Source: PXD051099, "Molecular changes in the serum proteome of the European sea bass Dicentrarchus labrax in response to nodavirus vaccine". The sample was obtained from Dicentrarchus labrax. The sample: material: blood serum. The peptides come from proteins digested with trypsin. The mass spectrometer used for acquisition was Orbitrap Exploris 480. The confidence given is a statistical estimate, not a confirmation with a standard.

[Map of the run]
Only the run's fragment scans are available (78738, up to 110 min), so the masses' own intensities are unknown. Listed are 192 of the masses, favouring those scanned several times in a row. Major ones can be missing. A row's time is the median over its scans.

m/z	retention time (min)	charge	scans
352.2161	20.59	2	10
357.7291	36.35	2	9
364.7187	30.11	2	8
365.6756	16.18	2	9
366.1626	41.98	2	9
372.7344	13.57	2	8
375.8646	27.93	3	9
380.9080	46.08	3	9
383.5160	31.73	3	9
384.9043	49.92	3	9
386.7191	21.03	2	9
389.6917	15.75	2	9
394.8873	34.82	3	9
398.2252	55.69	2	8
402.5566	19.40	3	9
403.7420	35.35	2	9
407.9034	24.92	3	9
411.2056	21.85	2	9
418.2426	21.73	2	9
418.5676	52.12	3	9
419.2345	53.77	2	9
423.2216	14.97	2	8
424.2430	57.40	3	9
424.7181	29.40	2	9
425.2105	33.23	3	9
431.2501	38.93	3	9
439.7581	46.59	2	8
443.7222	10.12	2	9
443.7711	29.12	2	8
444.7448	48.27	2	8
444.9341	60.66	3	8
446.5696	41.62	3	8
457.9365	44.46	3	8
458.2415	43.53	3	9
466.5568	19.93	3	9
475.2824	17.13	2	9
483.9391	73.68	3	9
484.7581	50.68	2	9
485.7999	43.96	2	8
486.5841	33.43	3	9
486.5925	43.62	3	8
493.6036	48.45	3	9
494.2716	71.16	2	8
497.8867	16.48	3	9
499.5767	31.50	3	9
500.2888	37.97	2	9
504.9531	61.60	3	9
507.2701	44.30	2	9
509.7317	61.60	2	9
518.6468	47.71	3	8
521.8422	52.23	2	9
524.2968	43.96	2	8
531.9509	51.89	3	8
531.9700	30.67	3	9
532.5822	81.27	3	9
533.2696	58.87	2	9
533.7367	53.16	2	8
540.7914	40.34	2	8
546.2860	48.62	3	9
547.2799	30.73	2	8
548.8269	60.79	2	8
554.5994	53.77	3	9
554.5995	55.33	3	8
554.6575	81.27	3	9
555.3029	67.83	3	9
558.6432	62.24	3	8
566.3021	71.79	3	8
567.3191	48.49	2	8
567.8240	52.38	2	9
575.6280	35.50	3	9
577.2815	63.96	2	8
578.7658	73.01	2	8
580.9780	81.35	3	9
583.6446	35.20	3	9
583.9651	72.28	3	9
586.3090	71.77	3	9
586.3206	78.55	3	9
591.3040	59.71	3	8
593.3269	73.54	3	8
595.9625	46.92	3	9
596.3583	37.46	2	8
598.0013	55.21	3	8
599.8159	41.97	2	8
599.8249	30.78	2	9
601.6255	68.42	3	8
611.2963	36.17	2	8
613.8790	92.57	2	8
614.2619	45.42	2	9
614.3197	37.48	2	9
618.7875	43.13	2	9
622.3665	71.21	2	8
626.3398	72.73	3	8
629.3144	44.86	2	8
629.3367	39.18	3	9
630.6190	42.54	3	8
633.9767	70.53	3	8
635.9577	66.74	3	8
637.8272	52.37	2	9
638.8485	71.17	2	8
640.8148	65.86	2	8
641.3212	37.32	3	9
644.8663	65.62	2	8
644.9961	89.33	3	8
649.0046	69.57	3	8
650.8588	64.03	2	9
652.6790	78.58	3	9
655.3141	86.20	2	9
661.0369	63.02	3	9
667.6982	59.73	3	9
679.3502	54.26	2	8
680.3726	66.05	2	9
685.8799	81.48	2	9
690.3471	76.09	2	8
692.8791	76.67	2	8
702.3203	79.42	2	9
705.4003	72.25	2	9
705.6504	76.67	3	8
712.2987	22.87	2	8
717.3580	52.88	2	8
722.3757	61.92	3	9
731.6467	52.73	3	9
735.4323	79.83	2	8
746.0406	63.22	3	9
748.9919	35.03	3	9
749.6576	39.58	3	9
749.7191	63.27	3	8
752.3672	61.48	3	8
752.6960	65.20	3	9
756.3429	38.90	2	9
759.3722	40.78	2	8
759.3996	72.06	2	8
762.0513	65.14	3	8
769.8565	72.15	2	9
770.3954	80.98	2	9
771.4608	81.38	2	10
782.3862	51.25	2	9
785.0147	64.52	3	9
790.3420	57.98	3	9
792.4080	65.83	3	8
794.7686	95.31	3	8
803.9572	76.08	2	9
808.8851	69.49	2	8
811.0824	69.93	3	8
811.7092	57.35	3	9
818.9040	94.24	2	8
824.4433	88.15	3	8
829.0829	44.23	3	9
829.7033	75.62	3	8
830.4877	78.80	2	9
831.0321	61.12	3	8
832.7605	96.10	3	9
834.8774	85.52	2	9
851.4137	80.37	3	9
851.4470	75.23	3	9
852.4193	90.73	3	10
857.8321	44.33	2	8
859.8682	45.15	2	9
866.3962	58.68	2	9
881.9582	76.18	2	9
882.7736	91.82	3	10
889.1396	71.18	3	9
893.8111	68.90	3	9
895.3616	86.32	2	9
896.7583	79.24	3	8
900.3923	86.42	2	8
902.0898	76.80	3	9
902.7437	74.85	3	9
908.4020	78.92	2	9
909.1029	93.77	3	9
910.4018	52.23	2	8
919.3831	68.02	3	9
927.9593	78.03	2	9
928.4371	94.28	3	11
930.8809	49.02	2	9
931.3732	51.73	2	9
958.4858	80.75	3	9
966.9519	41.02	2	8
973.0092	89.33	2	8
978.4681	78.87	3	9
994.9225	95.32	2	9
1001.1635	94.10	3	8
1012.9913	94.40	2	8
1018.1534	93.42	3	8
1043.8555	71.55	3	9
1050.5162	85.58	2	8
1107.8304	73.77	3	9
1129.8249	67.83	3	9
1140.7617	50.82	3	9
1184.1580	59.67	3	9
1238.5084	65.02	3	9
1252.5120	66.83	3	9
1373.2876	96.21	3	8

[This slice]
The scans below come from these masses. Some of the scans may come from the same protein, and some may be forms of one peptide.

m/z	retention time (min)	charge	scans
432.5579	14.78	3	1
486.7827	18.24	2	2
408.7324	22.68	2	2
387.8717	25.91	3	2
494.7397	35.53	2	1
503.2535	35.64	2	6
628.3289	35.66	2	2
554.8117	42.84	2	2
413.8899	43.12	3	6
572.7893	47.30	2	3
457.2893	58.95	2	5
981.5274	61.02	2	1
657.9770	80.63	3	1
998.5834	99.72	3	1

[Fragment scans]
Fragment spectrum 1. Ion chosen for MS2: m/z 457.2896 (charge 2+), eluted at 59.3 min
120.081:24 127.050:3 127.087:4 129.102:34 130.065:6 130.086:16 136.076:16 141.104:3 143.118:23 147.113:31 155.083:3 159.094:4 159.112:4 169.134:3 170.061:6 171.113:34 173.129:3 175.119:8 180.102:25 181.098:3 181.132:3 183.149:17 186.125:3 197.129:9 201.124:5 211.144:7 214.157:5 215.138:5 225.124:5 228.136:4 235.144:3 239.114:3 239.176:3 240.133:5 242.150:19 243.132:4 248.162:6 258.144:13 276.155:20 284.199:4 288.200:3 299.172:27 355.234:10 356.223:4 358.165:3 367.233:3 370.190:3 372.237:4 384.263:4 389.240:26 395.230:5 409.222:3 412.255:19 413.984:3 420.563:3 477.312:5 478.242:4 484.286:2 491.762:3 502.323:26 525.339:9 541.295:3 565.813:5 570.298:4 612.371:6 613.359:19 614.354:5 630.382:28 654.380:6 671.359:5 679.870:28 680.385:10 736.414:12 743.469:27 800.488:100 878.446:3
Interpreted peaks: y1 +K = 147.11; y2 +E = 276.16; y3 +L = 389.24; y4 +I = 502.32; y5 +Q = 630.38; y6 +L = 743.47; y6^2+ = 372.24; y7 +G = 800.49; b2 +LG = 171.11; b3 +L = 284.20; b4 +Q = 412.26; b5 +I = 525.34; y1-18 = 129.10; y1-17 = 130.09; y2-18 = 258.14; y5-18 = 612.37; y5-17 = 613.36; b4-17 = 395.23; a2 = 143.12; a4 = 384.26; LQ-28 internal = 214.16; LE-28 internal = 215.14; LE-18 internal = 225.12; LQ internal = 242.15; LE internal = 243.13; GLQ internal = 299.17; LQI internal = 355.23
Suggested sequence: LGLQILEK
Assignment confidence: firm
Close rivals: -

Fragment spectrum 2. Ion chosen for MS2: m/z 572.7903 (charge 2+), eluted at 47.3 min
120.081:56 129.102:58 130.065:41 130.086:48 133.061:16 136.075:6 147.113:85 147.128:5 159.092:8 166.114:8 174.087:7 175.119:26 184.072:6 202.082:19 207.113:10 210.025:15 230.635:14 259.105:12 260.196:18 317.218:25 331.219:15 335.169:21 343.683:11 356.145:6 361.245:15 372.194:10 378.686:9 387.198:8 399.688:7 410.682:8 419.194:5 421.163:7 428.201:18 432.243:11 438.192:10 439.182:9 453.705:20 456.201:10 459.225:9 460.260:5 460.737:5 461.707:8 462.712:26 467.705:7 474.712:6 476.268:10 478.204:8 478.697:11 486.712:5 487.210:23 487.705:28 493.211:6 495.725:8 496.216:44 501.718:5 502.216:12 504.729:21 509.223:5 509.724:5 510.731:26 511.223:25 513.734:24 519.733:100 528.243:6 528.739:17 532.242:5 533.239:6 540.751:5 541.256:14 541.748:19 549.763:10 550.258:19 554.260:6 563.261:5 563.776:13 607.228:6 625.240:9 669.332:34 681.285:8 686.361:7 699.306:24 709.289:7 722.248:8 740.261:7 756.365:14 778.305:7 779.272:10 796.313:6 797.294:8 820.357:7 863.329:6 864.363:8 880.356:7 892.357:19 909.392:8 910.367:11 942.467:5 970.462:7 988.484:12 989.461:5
Interpreted peaks: y1 +R = 175.12; y2 +R = 331.22; y3 +E = 460.26; y5 +PE = 686.36; y5^2+ = 343.68; y6^2+ +S = 387.20; y7^2+ +F = 460.74; b3 +(pyro)-QLF = 372.19; b4 +S = 459.23; b8 = 970.46; y5-17 = 669.33; y5-17^2+ = 335.17; y6-17 = 756.37; y6-17^2+ = 378.69; b2-18 = 207.11; a8 = 942.47; prec-18^2+ = 563.78; Imm-F = 120.08
Suggested sequence: (pyro)-QLFSPEERR
Assignment confidence: firm
Close rivals: -

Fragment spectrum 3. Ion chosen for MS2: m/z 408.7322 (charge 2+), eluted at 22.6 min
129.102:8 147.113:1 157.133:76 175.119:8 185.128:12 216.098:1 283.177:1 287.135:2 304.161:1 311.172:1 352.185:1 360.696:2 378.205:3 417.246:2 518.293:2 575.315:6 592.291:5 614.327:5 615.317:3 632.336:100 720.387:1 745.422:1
Interpreted peaks: y1 +R = 175.12; y2 +E = 304.16; y3 +I = 417.25; y4 +T = 518.29; y5 +G = 575.32; y6 +G = 632.34; y7 +I = 745.42; b2 +AI = 185.13; y2-17 = 287.14; y6-18 = 614.33; a2 = 157.13; GGT internal = 216.10
Suggested sequence: AIGGTIER
Assignment confidence: firm
Close rivals: -

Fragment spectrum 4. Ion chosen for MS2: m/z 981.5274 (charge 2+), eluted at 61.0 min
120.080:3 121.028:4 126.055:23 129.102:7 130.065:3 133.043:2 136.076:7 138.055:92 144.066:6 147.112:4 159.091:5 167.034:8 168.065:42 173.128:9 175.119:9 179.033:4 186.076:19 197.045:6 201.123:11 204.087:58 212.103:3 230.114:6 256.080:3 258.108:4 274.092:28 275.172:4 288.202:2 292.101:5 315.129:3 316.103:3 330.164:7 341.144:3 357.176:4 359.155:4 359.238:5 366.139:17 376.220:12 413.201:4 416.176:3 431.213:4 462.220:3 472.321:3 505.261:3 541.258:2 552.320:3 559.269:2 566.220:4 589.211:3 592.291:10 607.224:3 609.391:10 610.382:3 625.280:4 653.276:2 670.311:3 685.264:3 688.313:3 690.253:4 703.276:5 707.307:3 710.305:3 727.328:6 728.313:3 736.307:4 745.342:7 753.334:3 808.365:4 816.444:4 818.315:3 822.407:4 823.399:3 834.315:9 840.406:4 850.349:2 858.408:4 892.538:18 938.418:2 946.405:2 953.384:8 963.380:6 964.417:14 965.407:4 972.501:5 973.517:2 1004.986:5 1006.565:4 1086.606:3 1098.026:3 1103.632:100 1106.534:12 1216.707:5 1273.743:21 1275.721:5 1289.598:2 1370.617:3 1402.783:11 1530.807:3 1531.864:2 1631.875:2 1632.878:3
Interpreted peaks: none
Suggested sequence: not identified

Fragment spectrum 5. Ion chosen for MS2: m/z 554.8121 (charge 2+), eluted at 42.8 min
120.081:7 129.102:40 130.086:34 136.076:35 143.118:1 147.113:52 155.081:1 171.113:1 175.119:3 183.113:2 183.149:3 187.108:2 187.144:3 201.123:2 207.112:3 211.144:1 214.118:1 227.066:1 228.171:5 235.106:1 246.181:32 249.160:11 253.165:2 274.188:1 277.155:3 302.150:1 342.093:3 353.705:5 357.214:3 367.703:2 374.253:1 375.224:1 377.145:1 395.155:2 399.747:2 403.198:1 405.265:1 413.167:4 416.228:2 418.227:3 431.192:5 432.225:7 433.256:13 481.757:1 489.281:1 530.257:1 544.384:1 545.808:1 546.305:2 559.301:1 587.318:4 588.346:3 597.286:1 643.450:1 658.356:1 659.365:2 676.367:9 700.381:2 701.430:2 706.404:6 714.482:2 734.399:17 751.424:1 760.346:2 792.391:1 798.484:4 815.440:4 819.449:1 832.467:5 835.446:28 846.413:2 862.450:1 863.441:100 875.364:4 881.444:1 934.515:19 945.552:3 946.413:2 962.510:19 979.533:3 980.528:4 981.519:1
Interpreted peaks: y1 +K = 147.11; y2 +V = 246.18; y3 +E = 375.22; y6 +PGF = 676.37; y7 +R = 832.47; y8 +L = 945.55; b2 +YL = 277.16; b3 +R = 433.26; b6 +PGF = 734.40; b6^2+ = 367.70; b7 +E = 863.44; b7^2+ = 432.23; b8 +V = 962.51; b8^2+ = 481.76; y1-18 = 129.10; y1-17 = 130.09; y2-18 = 228.17; y3-18 = 357.21; y6-18 = 658.36; y7-17 = 815.44; b3-17 = 416.23; b7-17 = 846.41; a2 = 249.16; a3 = 405.27; a6 = 706.40; a7 = 835.45; a8 = 934.52; prec-18^2+ = 545.81; PG internal = 155.08; PGF internal = 302.15; PGFE internal = 431.19; PGFEV internal = 530.26; Imm-F = 120.08; Imm-Y = 136.08
Suggested sequence: YLRPGFEVK
Assignment confidence: firm
Close rivals: -

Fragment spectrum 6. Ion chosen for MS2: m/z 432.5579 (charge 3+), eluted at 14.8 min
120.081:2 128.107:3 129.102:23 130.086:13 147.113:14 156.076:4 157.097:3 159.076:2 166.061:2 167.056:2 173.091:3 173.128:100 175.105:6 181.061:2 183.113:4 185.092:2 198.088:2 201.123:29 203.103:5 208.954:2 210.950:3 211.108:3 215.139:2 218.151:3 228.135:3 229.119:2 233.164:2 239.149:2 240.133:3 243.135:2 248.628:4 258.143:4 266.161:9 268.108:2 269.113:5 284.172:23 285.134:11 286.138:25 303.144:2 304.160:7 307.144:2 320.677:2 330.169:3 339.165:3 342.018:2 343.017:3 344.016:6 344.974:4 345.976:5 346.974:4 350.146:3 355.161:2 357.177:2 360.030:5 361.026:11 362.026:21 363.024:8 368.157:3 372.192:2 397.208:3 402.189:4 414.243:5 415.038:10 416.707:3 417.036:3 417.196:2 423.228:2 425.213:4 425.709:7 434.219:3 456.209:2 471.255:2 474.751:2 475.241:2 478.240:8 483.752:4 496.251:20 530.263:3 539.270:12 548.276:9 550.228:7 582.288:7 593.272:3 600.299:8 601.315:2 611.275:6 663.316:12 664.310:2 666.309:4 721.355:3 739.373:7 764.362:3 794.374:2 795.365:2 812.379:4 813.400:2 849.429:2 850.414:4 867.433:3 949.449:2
Interpreted peaks: y1 +K = 147.11; y2 +H = 284.17; y4 +PD = 496.25; y4^2+ = 248.63; y5 +D = 611.28; y6 +K = 739.37; y7 +Q = 867.43; y7^2+ = 434.22; y8^2+ +V = 483.75; y9^2+ +E = 548.28; b2 +SL = 201.12; b3 +E = 330.17; y1-18 = 129.10; y1-17 = 130.09; y2-18 = 266.16; y4-18 = 478.24; y5-18 = 593.27; y6-18 = 721.36; y7-18 = 849.43; y7-17 = 850.41; y7-18^2+ = 425.21; y7-17^2+ = 425.71; y8-18^2+ = 474.75; y8-17^2+ = 475.24; y9-18^2+ = 539.27; b2-18 = 183.11; a2 = 173.13; EV-18 internal = 211.11; LE-28 internal = 215.14; VQ internal = 228.14; EV internal = 229.12; LE internal = 243.14; EVQ-18 internal = 339.17; PDH internal = 350.15; EVQ internal = 357.18; KDPD internal = 456.21; VQKD internal = 471.26
Suggested sequence: SLEVQKDPDHK
Assignment confidence: firm
Close rivals: -

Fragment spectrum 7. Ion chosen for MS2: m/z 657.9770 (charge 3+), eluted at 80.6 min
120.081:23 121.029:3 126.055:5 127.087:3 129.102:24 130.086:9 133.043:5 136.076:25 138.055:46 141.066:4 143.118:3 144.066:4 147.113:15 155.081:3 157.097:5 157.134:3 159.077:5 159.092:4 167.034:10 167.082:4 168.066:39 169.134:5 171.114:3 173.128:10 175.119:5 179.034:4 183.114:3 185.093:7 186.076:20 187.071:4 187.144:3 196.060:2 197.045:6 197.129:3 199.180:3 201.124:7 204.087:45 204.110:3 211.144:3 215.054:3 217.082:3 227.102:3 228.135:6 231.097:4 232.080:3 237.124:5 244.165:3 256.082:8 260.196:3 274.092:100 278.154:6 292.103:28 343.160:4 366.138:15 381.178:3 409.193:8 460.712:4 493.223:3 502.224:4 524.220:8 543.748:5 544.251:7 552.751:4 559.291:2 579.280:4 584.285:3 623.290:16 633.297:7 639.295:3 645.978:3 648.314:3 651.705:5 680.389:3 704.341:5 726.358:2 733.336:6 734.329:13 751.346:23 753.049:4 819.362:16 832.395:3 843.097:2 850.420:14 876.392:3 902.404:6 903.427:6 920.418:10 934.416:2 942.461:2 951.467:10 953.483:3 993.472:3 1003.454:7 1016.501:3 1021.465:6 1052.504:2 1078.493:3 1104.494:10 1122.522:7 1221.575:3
Interpreted peaks: y1 +K = 147.11; y6 = 734.33; y7 +W = 920.42; y7^2+ = 460.71; y9 +SP = 1104.49; y9^2+ = 552.75; b9 = 1052.50; y1-18 = 129.10; y1-17 = 130.09; y7-18 = 902.40; y9-18^2+ = 543.75; b7-18 = 850.42; b10-17 = 1221.58; Imm-F = 120.08; Imm-Y = 136.08; Imm-W = 159.09
Suggested sequence: YARTQFTSPWTENNEK
Assignment confidence: speculative
Close rivals: -

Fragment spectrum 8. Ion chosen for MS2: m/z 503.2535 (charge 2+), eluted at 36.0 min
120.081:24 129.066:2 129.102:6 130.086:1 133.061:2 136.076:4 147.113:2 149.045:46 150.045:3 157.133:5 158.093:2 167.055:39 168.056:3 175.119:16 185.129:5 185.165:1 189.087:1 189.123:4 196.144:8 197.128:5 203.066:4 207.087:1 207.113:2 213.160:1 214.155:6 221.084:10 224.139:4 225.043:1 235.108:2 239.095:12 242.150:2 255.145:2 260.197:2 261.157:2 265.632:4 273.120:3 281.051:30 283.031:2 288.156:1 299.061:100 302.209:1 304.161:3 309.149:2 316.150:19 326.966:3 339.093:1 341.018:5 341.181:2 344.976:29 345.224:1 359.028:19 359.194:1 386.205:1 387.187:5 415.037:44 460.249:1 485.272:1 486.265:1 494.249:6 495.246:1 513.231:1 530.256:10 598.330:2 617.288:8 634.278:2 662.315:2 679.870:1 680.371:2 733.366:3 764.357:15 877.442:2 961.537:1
Interpreted peaks: y1 +R = 175.12; y2 +E = 304.16; y4 +PE = 530.26; y4^2+ = 265.63; y5 +S = 617.29; y5^2+ = 309.15; y6 +F = 764.36; y7 +L = 877.44; b2 +QL = 242.15; y1-17 = 158.09; y4-17 = 513.23; b2-18 = 224.14; a2 = 214.16; prec-18^2+ = 494.25; Imm-F = 120.08
Suggested sequence: QLFSPEER
Assignment confidence: firm
Close rivals: -

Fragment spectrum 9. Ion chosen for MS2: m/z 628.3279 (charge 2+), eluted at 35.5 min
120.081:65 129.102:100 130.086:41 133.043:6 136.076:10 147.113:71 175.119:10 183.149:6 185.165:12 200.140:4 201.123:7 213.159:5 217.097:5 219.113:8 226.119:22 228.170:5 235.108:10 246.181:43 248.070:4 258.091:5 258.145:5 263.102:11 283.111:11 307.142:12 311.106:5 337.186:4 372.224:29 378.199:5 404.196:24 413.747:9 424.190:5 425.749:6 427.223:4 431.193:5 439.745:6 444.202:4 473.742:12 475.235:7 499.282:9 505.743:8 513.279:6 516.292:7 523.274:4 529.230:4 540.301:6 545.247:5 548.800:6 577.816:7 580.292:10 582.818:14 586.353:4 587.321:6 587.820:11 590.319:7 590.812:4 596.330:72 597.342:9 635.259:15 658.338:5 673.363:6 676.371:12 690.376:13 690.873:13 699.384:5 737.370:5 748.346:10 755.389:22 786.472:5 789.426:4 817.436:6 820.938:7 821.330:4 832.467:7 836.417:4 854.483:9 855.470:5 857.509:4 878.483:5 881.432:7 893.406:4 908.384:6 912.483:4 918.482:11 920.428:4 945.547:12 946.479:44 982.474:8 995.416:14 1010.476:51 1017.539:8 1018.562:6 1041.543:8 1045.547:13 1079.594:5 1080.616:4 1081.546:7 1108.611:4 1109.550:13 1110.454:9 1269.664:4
Relative to scan 5, the neutral mass is about 147.03 Da heavier. Recurring here: scan 5's y1, y2, y6, y7 and y8. Moved by the same mass, divided by the ion's charge: that scan's b2 to 424.19 (b3 here), b3 to 580.29 (b4 here), b6 to 881.43 (b7 here), b7 to 1010.48 (b8 here), b7^2+ to 505.74 (b8^2+ here).
Interpreted peaks: y1 +K = 147.11; y2 +V = 246.18; y6 = 676.37; y7 +R = 832.47; y8 +L = 945.55; y9 +Y = 1108.61; b2 +M(ox)Y = 311.11; b3 +L = 424.19; b4 +R = 580.29; b7 +PGF = 881.43; b8 +E = 1010.48; b8^2+ = 505.74; b9 +V = 1109.55; y1-18 = 129.10; y1-17 = 130.09; y2-18 = 228.17; b4-64 = 516.29; b7-64 = 817.44; b8-64 = 946.48; b9-64 = 1045.55; a2 = 283.11; a9 = 1081.55; prec-64^2+ = 596.33; PGFE internal = 431.19; Imm-F = 120.08; Imm-Y = 136.08
Suggested sequence: M(ox)YLRPGFEVK
Assignment confidence: firm
Close rivals: -
Probably co-isolated: FDSC(cam)IC(cam)APC(cam)K [z=2] - b2 = 263.10; y2 = 307.14; y3 = 404.20; y4 = 475.24; y6 = 748.35; y7 = 908.38; y8 = 995.42

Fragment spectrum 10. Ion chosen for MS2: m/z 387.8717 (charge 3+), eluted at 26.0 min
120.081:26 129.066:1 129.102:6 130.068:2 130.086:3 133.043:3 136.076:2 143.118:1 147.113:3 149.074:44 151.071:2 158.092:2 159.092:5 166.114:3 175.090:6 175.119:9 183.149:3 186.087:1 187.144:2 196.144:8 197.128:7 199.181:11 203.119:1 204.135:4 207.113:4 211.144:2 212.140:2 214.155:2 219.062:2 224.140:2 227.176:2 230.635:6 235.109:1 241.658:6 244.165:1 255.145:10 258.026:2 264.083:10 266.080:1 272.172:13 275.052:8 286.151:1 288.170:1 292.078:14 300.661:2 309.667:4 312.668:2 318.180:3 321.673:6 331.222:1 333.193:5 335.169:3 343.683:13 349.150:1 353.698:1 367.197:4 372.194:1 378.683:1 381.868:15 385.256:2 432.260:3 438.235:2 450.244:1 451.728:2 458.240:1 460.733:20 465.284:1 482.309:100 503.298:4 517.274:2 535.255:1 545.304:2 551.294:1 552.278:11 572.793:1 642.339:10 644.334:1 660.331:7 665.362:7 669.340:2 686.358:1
Relative to scan 2, this peptide measures about 17.03 Da heavier. Shared peaks include scan 2's y1, y2, y5, y5^2+ and y7^2+.
Interpreted peaks: y1 +R = 175.12; y2 +R = 331.22; y2^2+ = 166.11; y3^2+ +E = 230.64; y5 +PE = 686.36; y5^2+ = 343.68; y7^2+ +FS = 460.73; y8^2+ +L = 517.27; y1-17 = 158.09; y4-18^2+ = 286.15; y5-17^2+ = 335.17; y6-17^2+ = 378.68; y7-18^2+ = 451.73; b2-18 = 224.14; b3-17 = 372.19; b4-18 = 458.24; a2 = 214.16; prec-18^3+ = 381.87; Imm-F = 120.08
Suggested sequence: QLFSPEERR
Assignment confidence: firm
Close rivals: -

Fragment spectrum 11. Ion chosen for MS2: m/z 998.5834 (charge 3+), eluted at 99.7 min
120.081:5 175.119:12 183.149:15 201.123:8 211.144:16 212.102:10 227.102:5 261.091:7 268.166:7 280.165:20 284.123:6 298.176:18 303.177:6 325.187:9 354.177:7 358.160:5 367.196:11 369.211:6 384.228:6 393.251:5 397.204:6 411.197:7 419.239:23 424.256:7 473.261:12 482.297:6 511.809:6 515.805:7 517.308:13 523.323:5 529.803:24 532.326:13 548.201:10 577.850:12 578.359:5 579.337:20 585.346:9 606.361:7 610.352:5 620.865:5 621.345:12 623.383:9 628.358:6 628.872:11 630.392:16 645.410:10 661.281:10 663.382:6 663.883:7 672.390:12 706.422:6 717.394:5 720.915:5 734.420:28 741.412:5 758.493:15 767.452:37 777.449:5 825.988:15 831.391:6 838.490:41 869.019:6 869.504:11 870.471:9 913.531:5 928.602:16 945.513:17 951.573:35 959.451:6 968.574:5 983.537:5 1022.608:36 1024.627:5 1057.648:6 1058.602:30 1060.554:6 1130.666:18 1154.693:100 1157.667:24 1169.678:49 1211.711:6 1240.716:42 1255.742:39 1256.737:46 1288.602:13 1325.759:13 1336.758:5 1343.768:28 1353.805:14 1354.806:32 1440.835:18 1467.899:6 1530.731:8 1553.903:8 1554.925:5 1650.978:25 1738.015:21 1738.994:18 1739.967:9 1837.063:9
Interpreted peaks: y1 +R = 175.12; y3 +GA = 303.18; y5 +TL = 517.31; y6 +L = 630.39; y7 +H = 767.45; y7^2+ = 384.23; y8 +A = 838.49; y9 +L = 951.57; y10 +A = 1022.61; y10^2+ = 511.81; y11 +F = 1169.68; y11^2+ = 585.35; y12 +A = 1240.72; y12^2+ = 620.87; y13 +L = 1353.81; y14^2+ +S = 720.92; y16 +PL = 1650.98; y16^2+ = 825.99; y17 +S = 1738.02; y17^2+ = 869.50; y18 +V = 1837.06; y19^2+ +V = 968.57; y22^2+ +PNI = 1130.67; b2 +LP = 211.14; b6 = 606.36; b7 +Q = 734.42; b9 +PN = 945.51; b10 +I = 1058.60; b11 +V = 1157.67; b12 +V = 1256.74; b13 +S = 1343.77; b15 +PL = 1553.90; b7-17 = 717.39; b13-18 = 1325.76; a2 = 183.15; a7 = 706.42; LS internal = 201.12; PN internal = 212.10; PIG internal = 268.17; SPL-18 internal = 280.17; SPL internal = 298.18; PNI internal = 325.19; PQQ internal = 354.18; GPQQ internal = 411.20; PNIV internal = 424.26; PLSLA internal = 482.30; PNIVV internal = 523.32; PNIVVS internal = 610.35; Imm-F = 120.08
Suggested sequence: LPIGPQQPNIVVSPLSLAFALAHLTLGAR
Assignment confidence: good
Close rivals: -

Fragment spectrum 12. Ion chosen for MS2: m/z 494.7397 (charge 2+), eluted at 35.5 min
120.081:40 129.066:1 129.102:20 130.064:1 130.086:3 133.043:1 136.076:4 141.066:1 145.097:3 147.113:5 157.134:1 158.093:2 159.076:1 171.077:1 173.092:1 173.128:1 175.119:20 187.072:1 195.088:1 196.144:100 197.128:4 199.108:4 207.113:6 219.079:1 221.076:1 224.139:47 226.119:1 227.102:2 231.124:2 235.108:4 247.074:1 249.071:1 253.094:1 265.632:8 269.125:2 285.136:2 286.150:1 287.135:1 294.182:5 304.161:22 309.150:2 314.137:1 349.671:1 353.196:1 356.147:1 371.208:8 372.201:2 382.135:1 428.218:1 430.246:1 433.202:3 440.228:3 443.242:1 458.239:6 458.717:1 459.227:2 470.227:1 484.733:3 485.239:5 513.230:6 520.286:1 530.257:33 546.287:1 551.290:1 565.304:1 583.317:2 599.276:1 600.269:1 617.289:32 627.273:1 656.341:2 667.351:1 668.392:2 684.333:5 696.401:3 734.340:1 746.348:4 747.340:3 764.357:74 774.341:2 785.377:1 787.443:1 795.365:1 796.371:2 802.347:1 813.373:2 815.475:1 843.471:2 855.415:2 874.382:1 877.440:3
Compared with scan 8, this peptide measures about 17.03 Da lighter. Recurring here: that scan's y1, y2, y4, y4^2+, y5, y5^2+, y6 and y7.
Interpreted peaks: y1 +R = 175.12; y2 +E = 304.16; y3 +E = 433.20; y4 +P = 530.26; y4^2+ = 265.63; y5 +S = 617.29; y5^2+ = 309.15; y6 +F = 764.36; y7 +L = 877.44; b4 = 459.23; y1-17 = 158.09; y2-18 = 286.15; y2-17 = 287.14; y4-17 = 513.23; y5-18 = 599.28; y6-18 = 746.35; b2-18 = 207.11; a2 = 197.13; PE-28 internal = 199.11; PE internal = 227.10; FS internal = 235.11; SPE internal = 314.14; PEE internal = 356.15; Imm-F = 120.08
Suggested sequence: (pyro)-QLFSPEER
Assignment confidence: firm
Close rivals: -

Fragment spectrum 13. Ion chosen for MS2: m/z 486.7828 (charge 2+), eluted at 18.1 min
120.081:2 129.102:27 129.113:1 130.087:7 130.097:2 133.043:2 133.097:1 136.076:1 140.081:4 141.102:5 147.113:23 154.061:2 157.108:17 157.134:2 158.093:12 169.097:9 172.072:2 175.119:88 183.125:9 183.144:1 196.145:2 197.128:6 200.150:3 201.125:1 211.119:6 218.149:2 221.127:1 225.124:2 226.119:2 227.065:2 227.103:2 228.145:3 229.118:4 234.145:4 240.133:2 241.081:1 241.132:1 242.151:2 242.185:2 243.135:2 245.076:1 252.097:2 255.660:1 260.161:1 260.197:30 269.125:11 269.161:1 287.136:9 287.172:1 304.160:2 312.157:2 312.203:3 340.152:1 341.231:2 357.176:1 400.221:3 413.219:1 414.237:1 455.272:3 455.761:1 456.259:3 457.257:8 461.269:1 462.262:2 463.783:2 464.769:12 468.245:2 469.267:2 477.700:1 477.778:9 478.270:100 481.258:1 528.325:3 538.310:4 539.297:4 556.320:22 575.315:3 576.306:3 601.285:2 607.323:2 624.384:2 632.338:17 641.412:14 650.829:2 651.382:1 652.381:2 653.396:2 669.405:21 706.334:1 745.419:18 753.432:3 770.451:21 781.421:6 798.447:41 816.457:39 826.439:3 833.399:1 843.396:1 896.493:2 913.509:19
Compared with scan 3, this peptide measures about 156.10 Da heavier. The peaks in common include scan 3's y1, y2, y5, y6 and y7. Moved by the same mass: that scan's b2 to 341.23 (b3 here).
Interpreted peaks: y1 +R = 175.12; y2 +E = 304.16; y5 +GTI = 575.32; y6 +G = 632.34; y7 +I = 745.42; y8 +A = 816.46; b2 +RA = 228.15; b3 +I = 341.23; b5 +GG = 455.27; b6 +T = 556.32; b7 +I = 669.41; b8 +E = 798.45; y1-18 = 157.11; y1-17 = 158.09; y2-17 = 287.14; y3-17 = 400.22; b2-17 = 211.12; b6-18 = 538.31; b6-17 = 539.30; b7-17 = 652.38; b8-17 = 781.42; a1 = 129.11; a2 = 200.15; a6 = 528.33; a7 = 641.41; a8 = 770.45; prec-18^2+ = 477.78; prec-17^2+ = 478.27; IE-18 internal = 225.12; AIG internal = 242.15; IE internal = 243.14
Suggested sequence: RAIGGTIER
Assignment confidence: firm
Close rivals: -

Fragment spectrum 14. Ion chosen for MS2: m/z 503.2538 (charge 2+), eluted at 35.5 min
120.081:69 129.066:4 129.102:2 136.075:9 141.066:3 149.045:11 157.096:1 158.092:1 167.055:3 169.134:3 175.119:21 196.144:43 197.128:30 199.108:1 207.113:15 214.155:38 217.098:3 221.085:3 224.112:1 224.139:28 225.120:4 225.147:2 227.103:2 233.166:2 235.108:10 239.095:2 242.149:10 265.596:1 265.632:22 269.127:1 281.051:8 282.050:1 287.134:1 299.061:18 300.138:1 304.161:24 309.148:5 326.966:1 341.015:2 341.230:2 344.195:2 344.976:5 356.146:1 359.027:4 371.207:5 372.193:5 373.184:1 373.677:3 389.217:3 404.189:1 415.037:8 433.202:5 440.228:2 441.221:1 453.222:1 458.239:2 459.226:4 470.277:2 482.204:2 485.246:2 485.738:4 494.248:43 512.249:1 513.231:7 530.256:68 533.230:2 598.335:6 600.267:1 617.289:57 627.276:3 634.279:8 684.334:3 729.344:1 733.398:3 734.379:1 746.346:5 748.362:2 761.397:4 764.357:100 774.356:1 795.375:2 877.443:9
The same precursor as scan 8 and at about the same time. Recurring here: that scan's y1, y2, y4, y4^2+, y5, y5^2+, y6 and y7.
Interpreted peaks: y1 +R = 175.12; y2 +E = 304.16; y3 +E = 433.20; y4 +P = 530.26; y4^2+ = 265.63; y5 +S = 617.29; y5^2+ = 309.15; y6 +F = 764.36; y7 +L = 877.44; b2 +QL = 242.15; b3 +F = 389.22; y1-17 = 158.09; y2-17 = 287.13; y4-18 = 512.25; y4-17 = 513.23; y5-17 = 600.27; y6-18 = 746.35; y6-18^2+ = 373.68; b2-18 = 224.14; b3-18 = 371.21; b3-17 = 372.19; b4-18 = 458.24; b4-17 = 459.23; b6-18 = 684.33; a2 = 214.16; prec-18^2+ = 494.25; PE-28 internal = 199.11; FS-28 internal = 207.11; FS-18 internal = 217.10; PE internal = 227.10; FS internal = 235.11; PEE internal = 356.15; Imm-F = 120.08
Suggested sequence: QLFSPEER
Assignment confidence: firm
Close rivals: -

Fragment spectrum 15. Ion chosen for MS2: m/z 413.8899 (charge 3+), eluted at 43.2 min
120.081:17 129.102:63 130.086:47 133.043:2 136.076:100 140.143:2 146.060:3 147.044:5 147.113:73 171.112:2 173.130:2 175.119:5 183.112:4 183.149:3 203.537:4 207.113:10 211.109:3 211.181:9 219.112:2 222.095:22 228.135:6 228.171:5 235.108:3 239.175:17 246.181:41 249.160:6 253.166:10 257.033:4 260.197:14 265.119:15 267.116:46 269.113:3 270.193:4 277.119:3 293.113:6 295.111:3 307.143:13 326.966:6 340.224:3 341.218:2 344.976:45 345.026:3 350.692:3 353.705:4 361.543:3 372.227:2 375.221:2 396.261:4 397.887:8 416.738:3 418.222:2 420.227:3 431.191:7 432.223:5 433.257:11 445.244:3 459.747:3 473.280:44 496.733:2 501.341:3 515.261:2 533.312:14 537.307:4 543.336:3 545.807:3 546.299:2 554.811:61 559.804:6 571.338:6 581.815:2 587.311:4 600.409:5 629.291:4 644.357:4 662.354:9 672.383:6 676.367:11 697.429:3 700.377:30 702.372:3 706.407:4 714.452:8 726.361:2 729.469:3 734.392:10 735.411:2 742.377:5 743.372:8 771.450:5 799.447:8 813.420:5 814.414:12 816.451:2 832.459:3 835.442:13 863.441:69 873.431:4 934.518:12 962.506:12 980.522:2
Against scan 9, the neutral mass is about 15.99 Da lighter. The peaks in common include scan 9's y1, y2 and y6. Shifted by that mass: scan 9's b2 to 295.11.
Interpreted peaks: y1 +K = 147.11; y2 +V = 246.18; y3 +E = 375.22; y6 +PGF = 676.37; y7^2+ +R = 416.74; y8^2+ +L = 473.28; y9^2+ +Y = 554.81; b2 +MY = 295.11; y1-18 = 129.10; y1-17 = 130.09; y2-18 = 228.17; y9-18^2+ = 545.81; y9-17^2+ = 546.30; a2 = 267.12; LR internal = 270.19; FE internal = 277.12; PGFE internal = 431.19; YLR internal = 433.26; Imm-F = 120.08; Imm-Y = 136.08
Suggested sequence: MYLRPGFEVK
Assignment confidence: firm
Close rivals: -

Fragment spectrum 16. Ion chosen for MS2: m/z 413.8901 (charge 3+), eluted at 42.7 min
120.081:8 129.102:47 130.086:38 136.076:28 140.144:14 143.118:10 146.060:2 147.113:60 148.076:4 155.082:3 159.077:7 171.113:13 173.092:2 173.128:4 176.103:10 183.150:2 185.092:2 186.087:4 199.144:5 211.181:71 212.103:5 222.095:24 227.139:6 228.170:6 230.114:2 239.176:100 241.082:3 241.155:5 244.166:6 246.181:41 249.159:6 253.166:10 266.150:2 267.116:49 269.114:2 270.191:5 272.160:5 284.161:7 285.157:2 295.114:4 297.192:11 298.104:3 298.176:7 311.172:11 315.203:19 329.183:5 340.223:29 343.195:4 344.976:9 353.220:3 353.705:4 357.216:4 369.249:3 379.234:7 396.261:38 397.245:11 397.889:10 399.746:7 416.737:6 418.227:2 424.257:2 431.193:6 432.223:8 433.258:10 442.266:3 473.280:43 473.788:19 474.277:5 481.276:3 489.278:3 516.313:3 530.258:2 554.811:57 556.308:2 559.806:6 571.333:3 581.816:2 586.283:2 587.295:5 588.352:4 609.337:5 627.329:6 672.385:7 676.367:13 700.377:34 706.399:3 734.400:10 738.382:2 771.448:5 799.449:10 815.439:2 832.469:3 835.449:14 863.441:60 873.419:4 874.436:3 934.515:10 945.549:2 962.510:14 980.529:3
Same precursor as scan 15. Shared peaks include that scan's b2, y1, y2, y6, y7^2+, y8^2+ and y9^2+.
Interpreted peaks: y1 +K = 147.11; y2 +V = 246.18; y6 = 676.37; y7 +R = 832.47; y7^2+ = 416.74; y8 +L = 945.55; y8^2+ = 473.28; y9^2+ +Y = 554.81; b2 +MY = 295.11; y1-18 = 129.10; y1-17 = 130.09; y2-18 = 228.17; y3-18 = 357.22; y7-17 = 815.44; a2 = 267.12; PGFE internal = 431.19; YLR internal = 433.26; PGFEV internal = 530.26; Imm-F = 120.08; Imm-Y = 136.08
Suggested sequence: MYLRPGFEVK
Assignment confidence: firm
Close rivals: -

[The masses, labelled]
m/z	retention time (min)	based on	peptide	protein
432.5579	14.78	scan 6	SLEVQKDPDHK	cntfr
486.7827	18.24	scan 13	RAIGGTIER	serpinf2a
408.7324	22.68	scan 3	AIGGTIER	serpinf2a
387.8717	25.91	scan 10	QLFSPEERR	serpinf2a
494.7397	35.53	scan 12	(pyro)-QLFSPEER	serpinf2a
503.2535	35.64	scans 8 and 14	QLFSPEER	serpinf2a
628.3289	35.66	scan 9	M(ox)YLRPGFEVK	serpinf2a
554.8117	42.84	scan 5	YLRPGFEVK	serpinf2a
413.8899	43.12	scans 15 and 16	MYLRPGFEVK	serpinf2a
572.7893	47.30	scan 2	(pyro)-QLFSPEERR	serpinf2a
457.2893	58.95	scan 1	LGLQILEK	serpinf2a
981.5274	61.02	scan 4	unknown	-
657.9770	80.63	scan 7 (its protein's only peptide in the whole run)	YARTQFTSPWTENNEK (only a guess)	ap3b1a, if the peptide is right (rests on one peptide)
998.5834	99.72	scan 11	LPIGPQQPNIVVSPLSLAFALAHLTLGAR	serpinf2a

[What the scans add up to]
- Scans 1, 2, 3, 5, 8, 9, 10, 11, 12, 13, 14, 15 and 16: 8 peptides of Serpin domain-containing protein (serpinf2a, A0A8C4DNB5). These scans cover residues 61-114 and 155-164 of its 489 residues.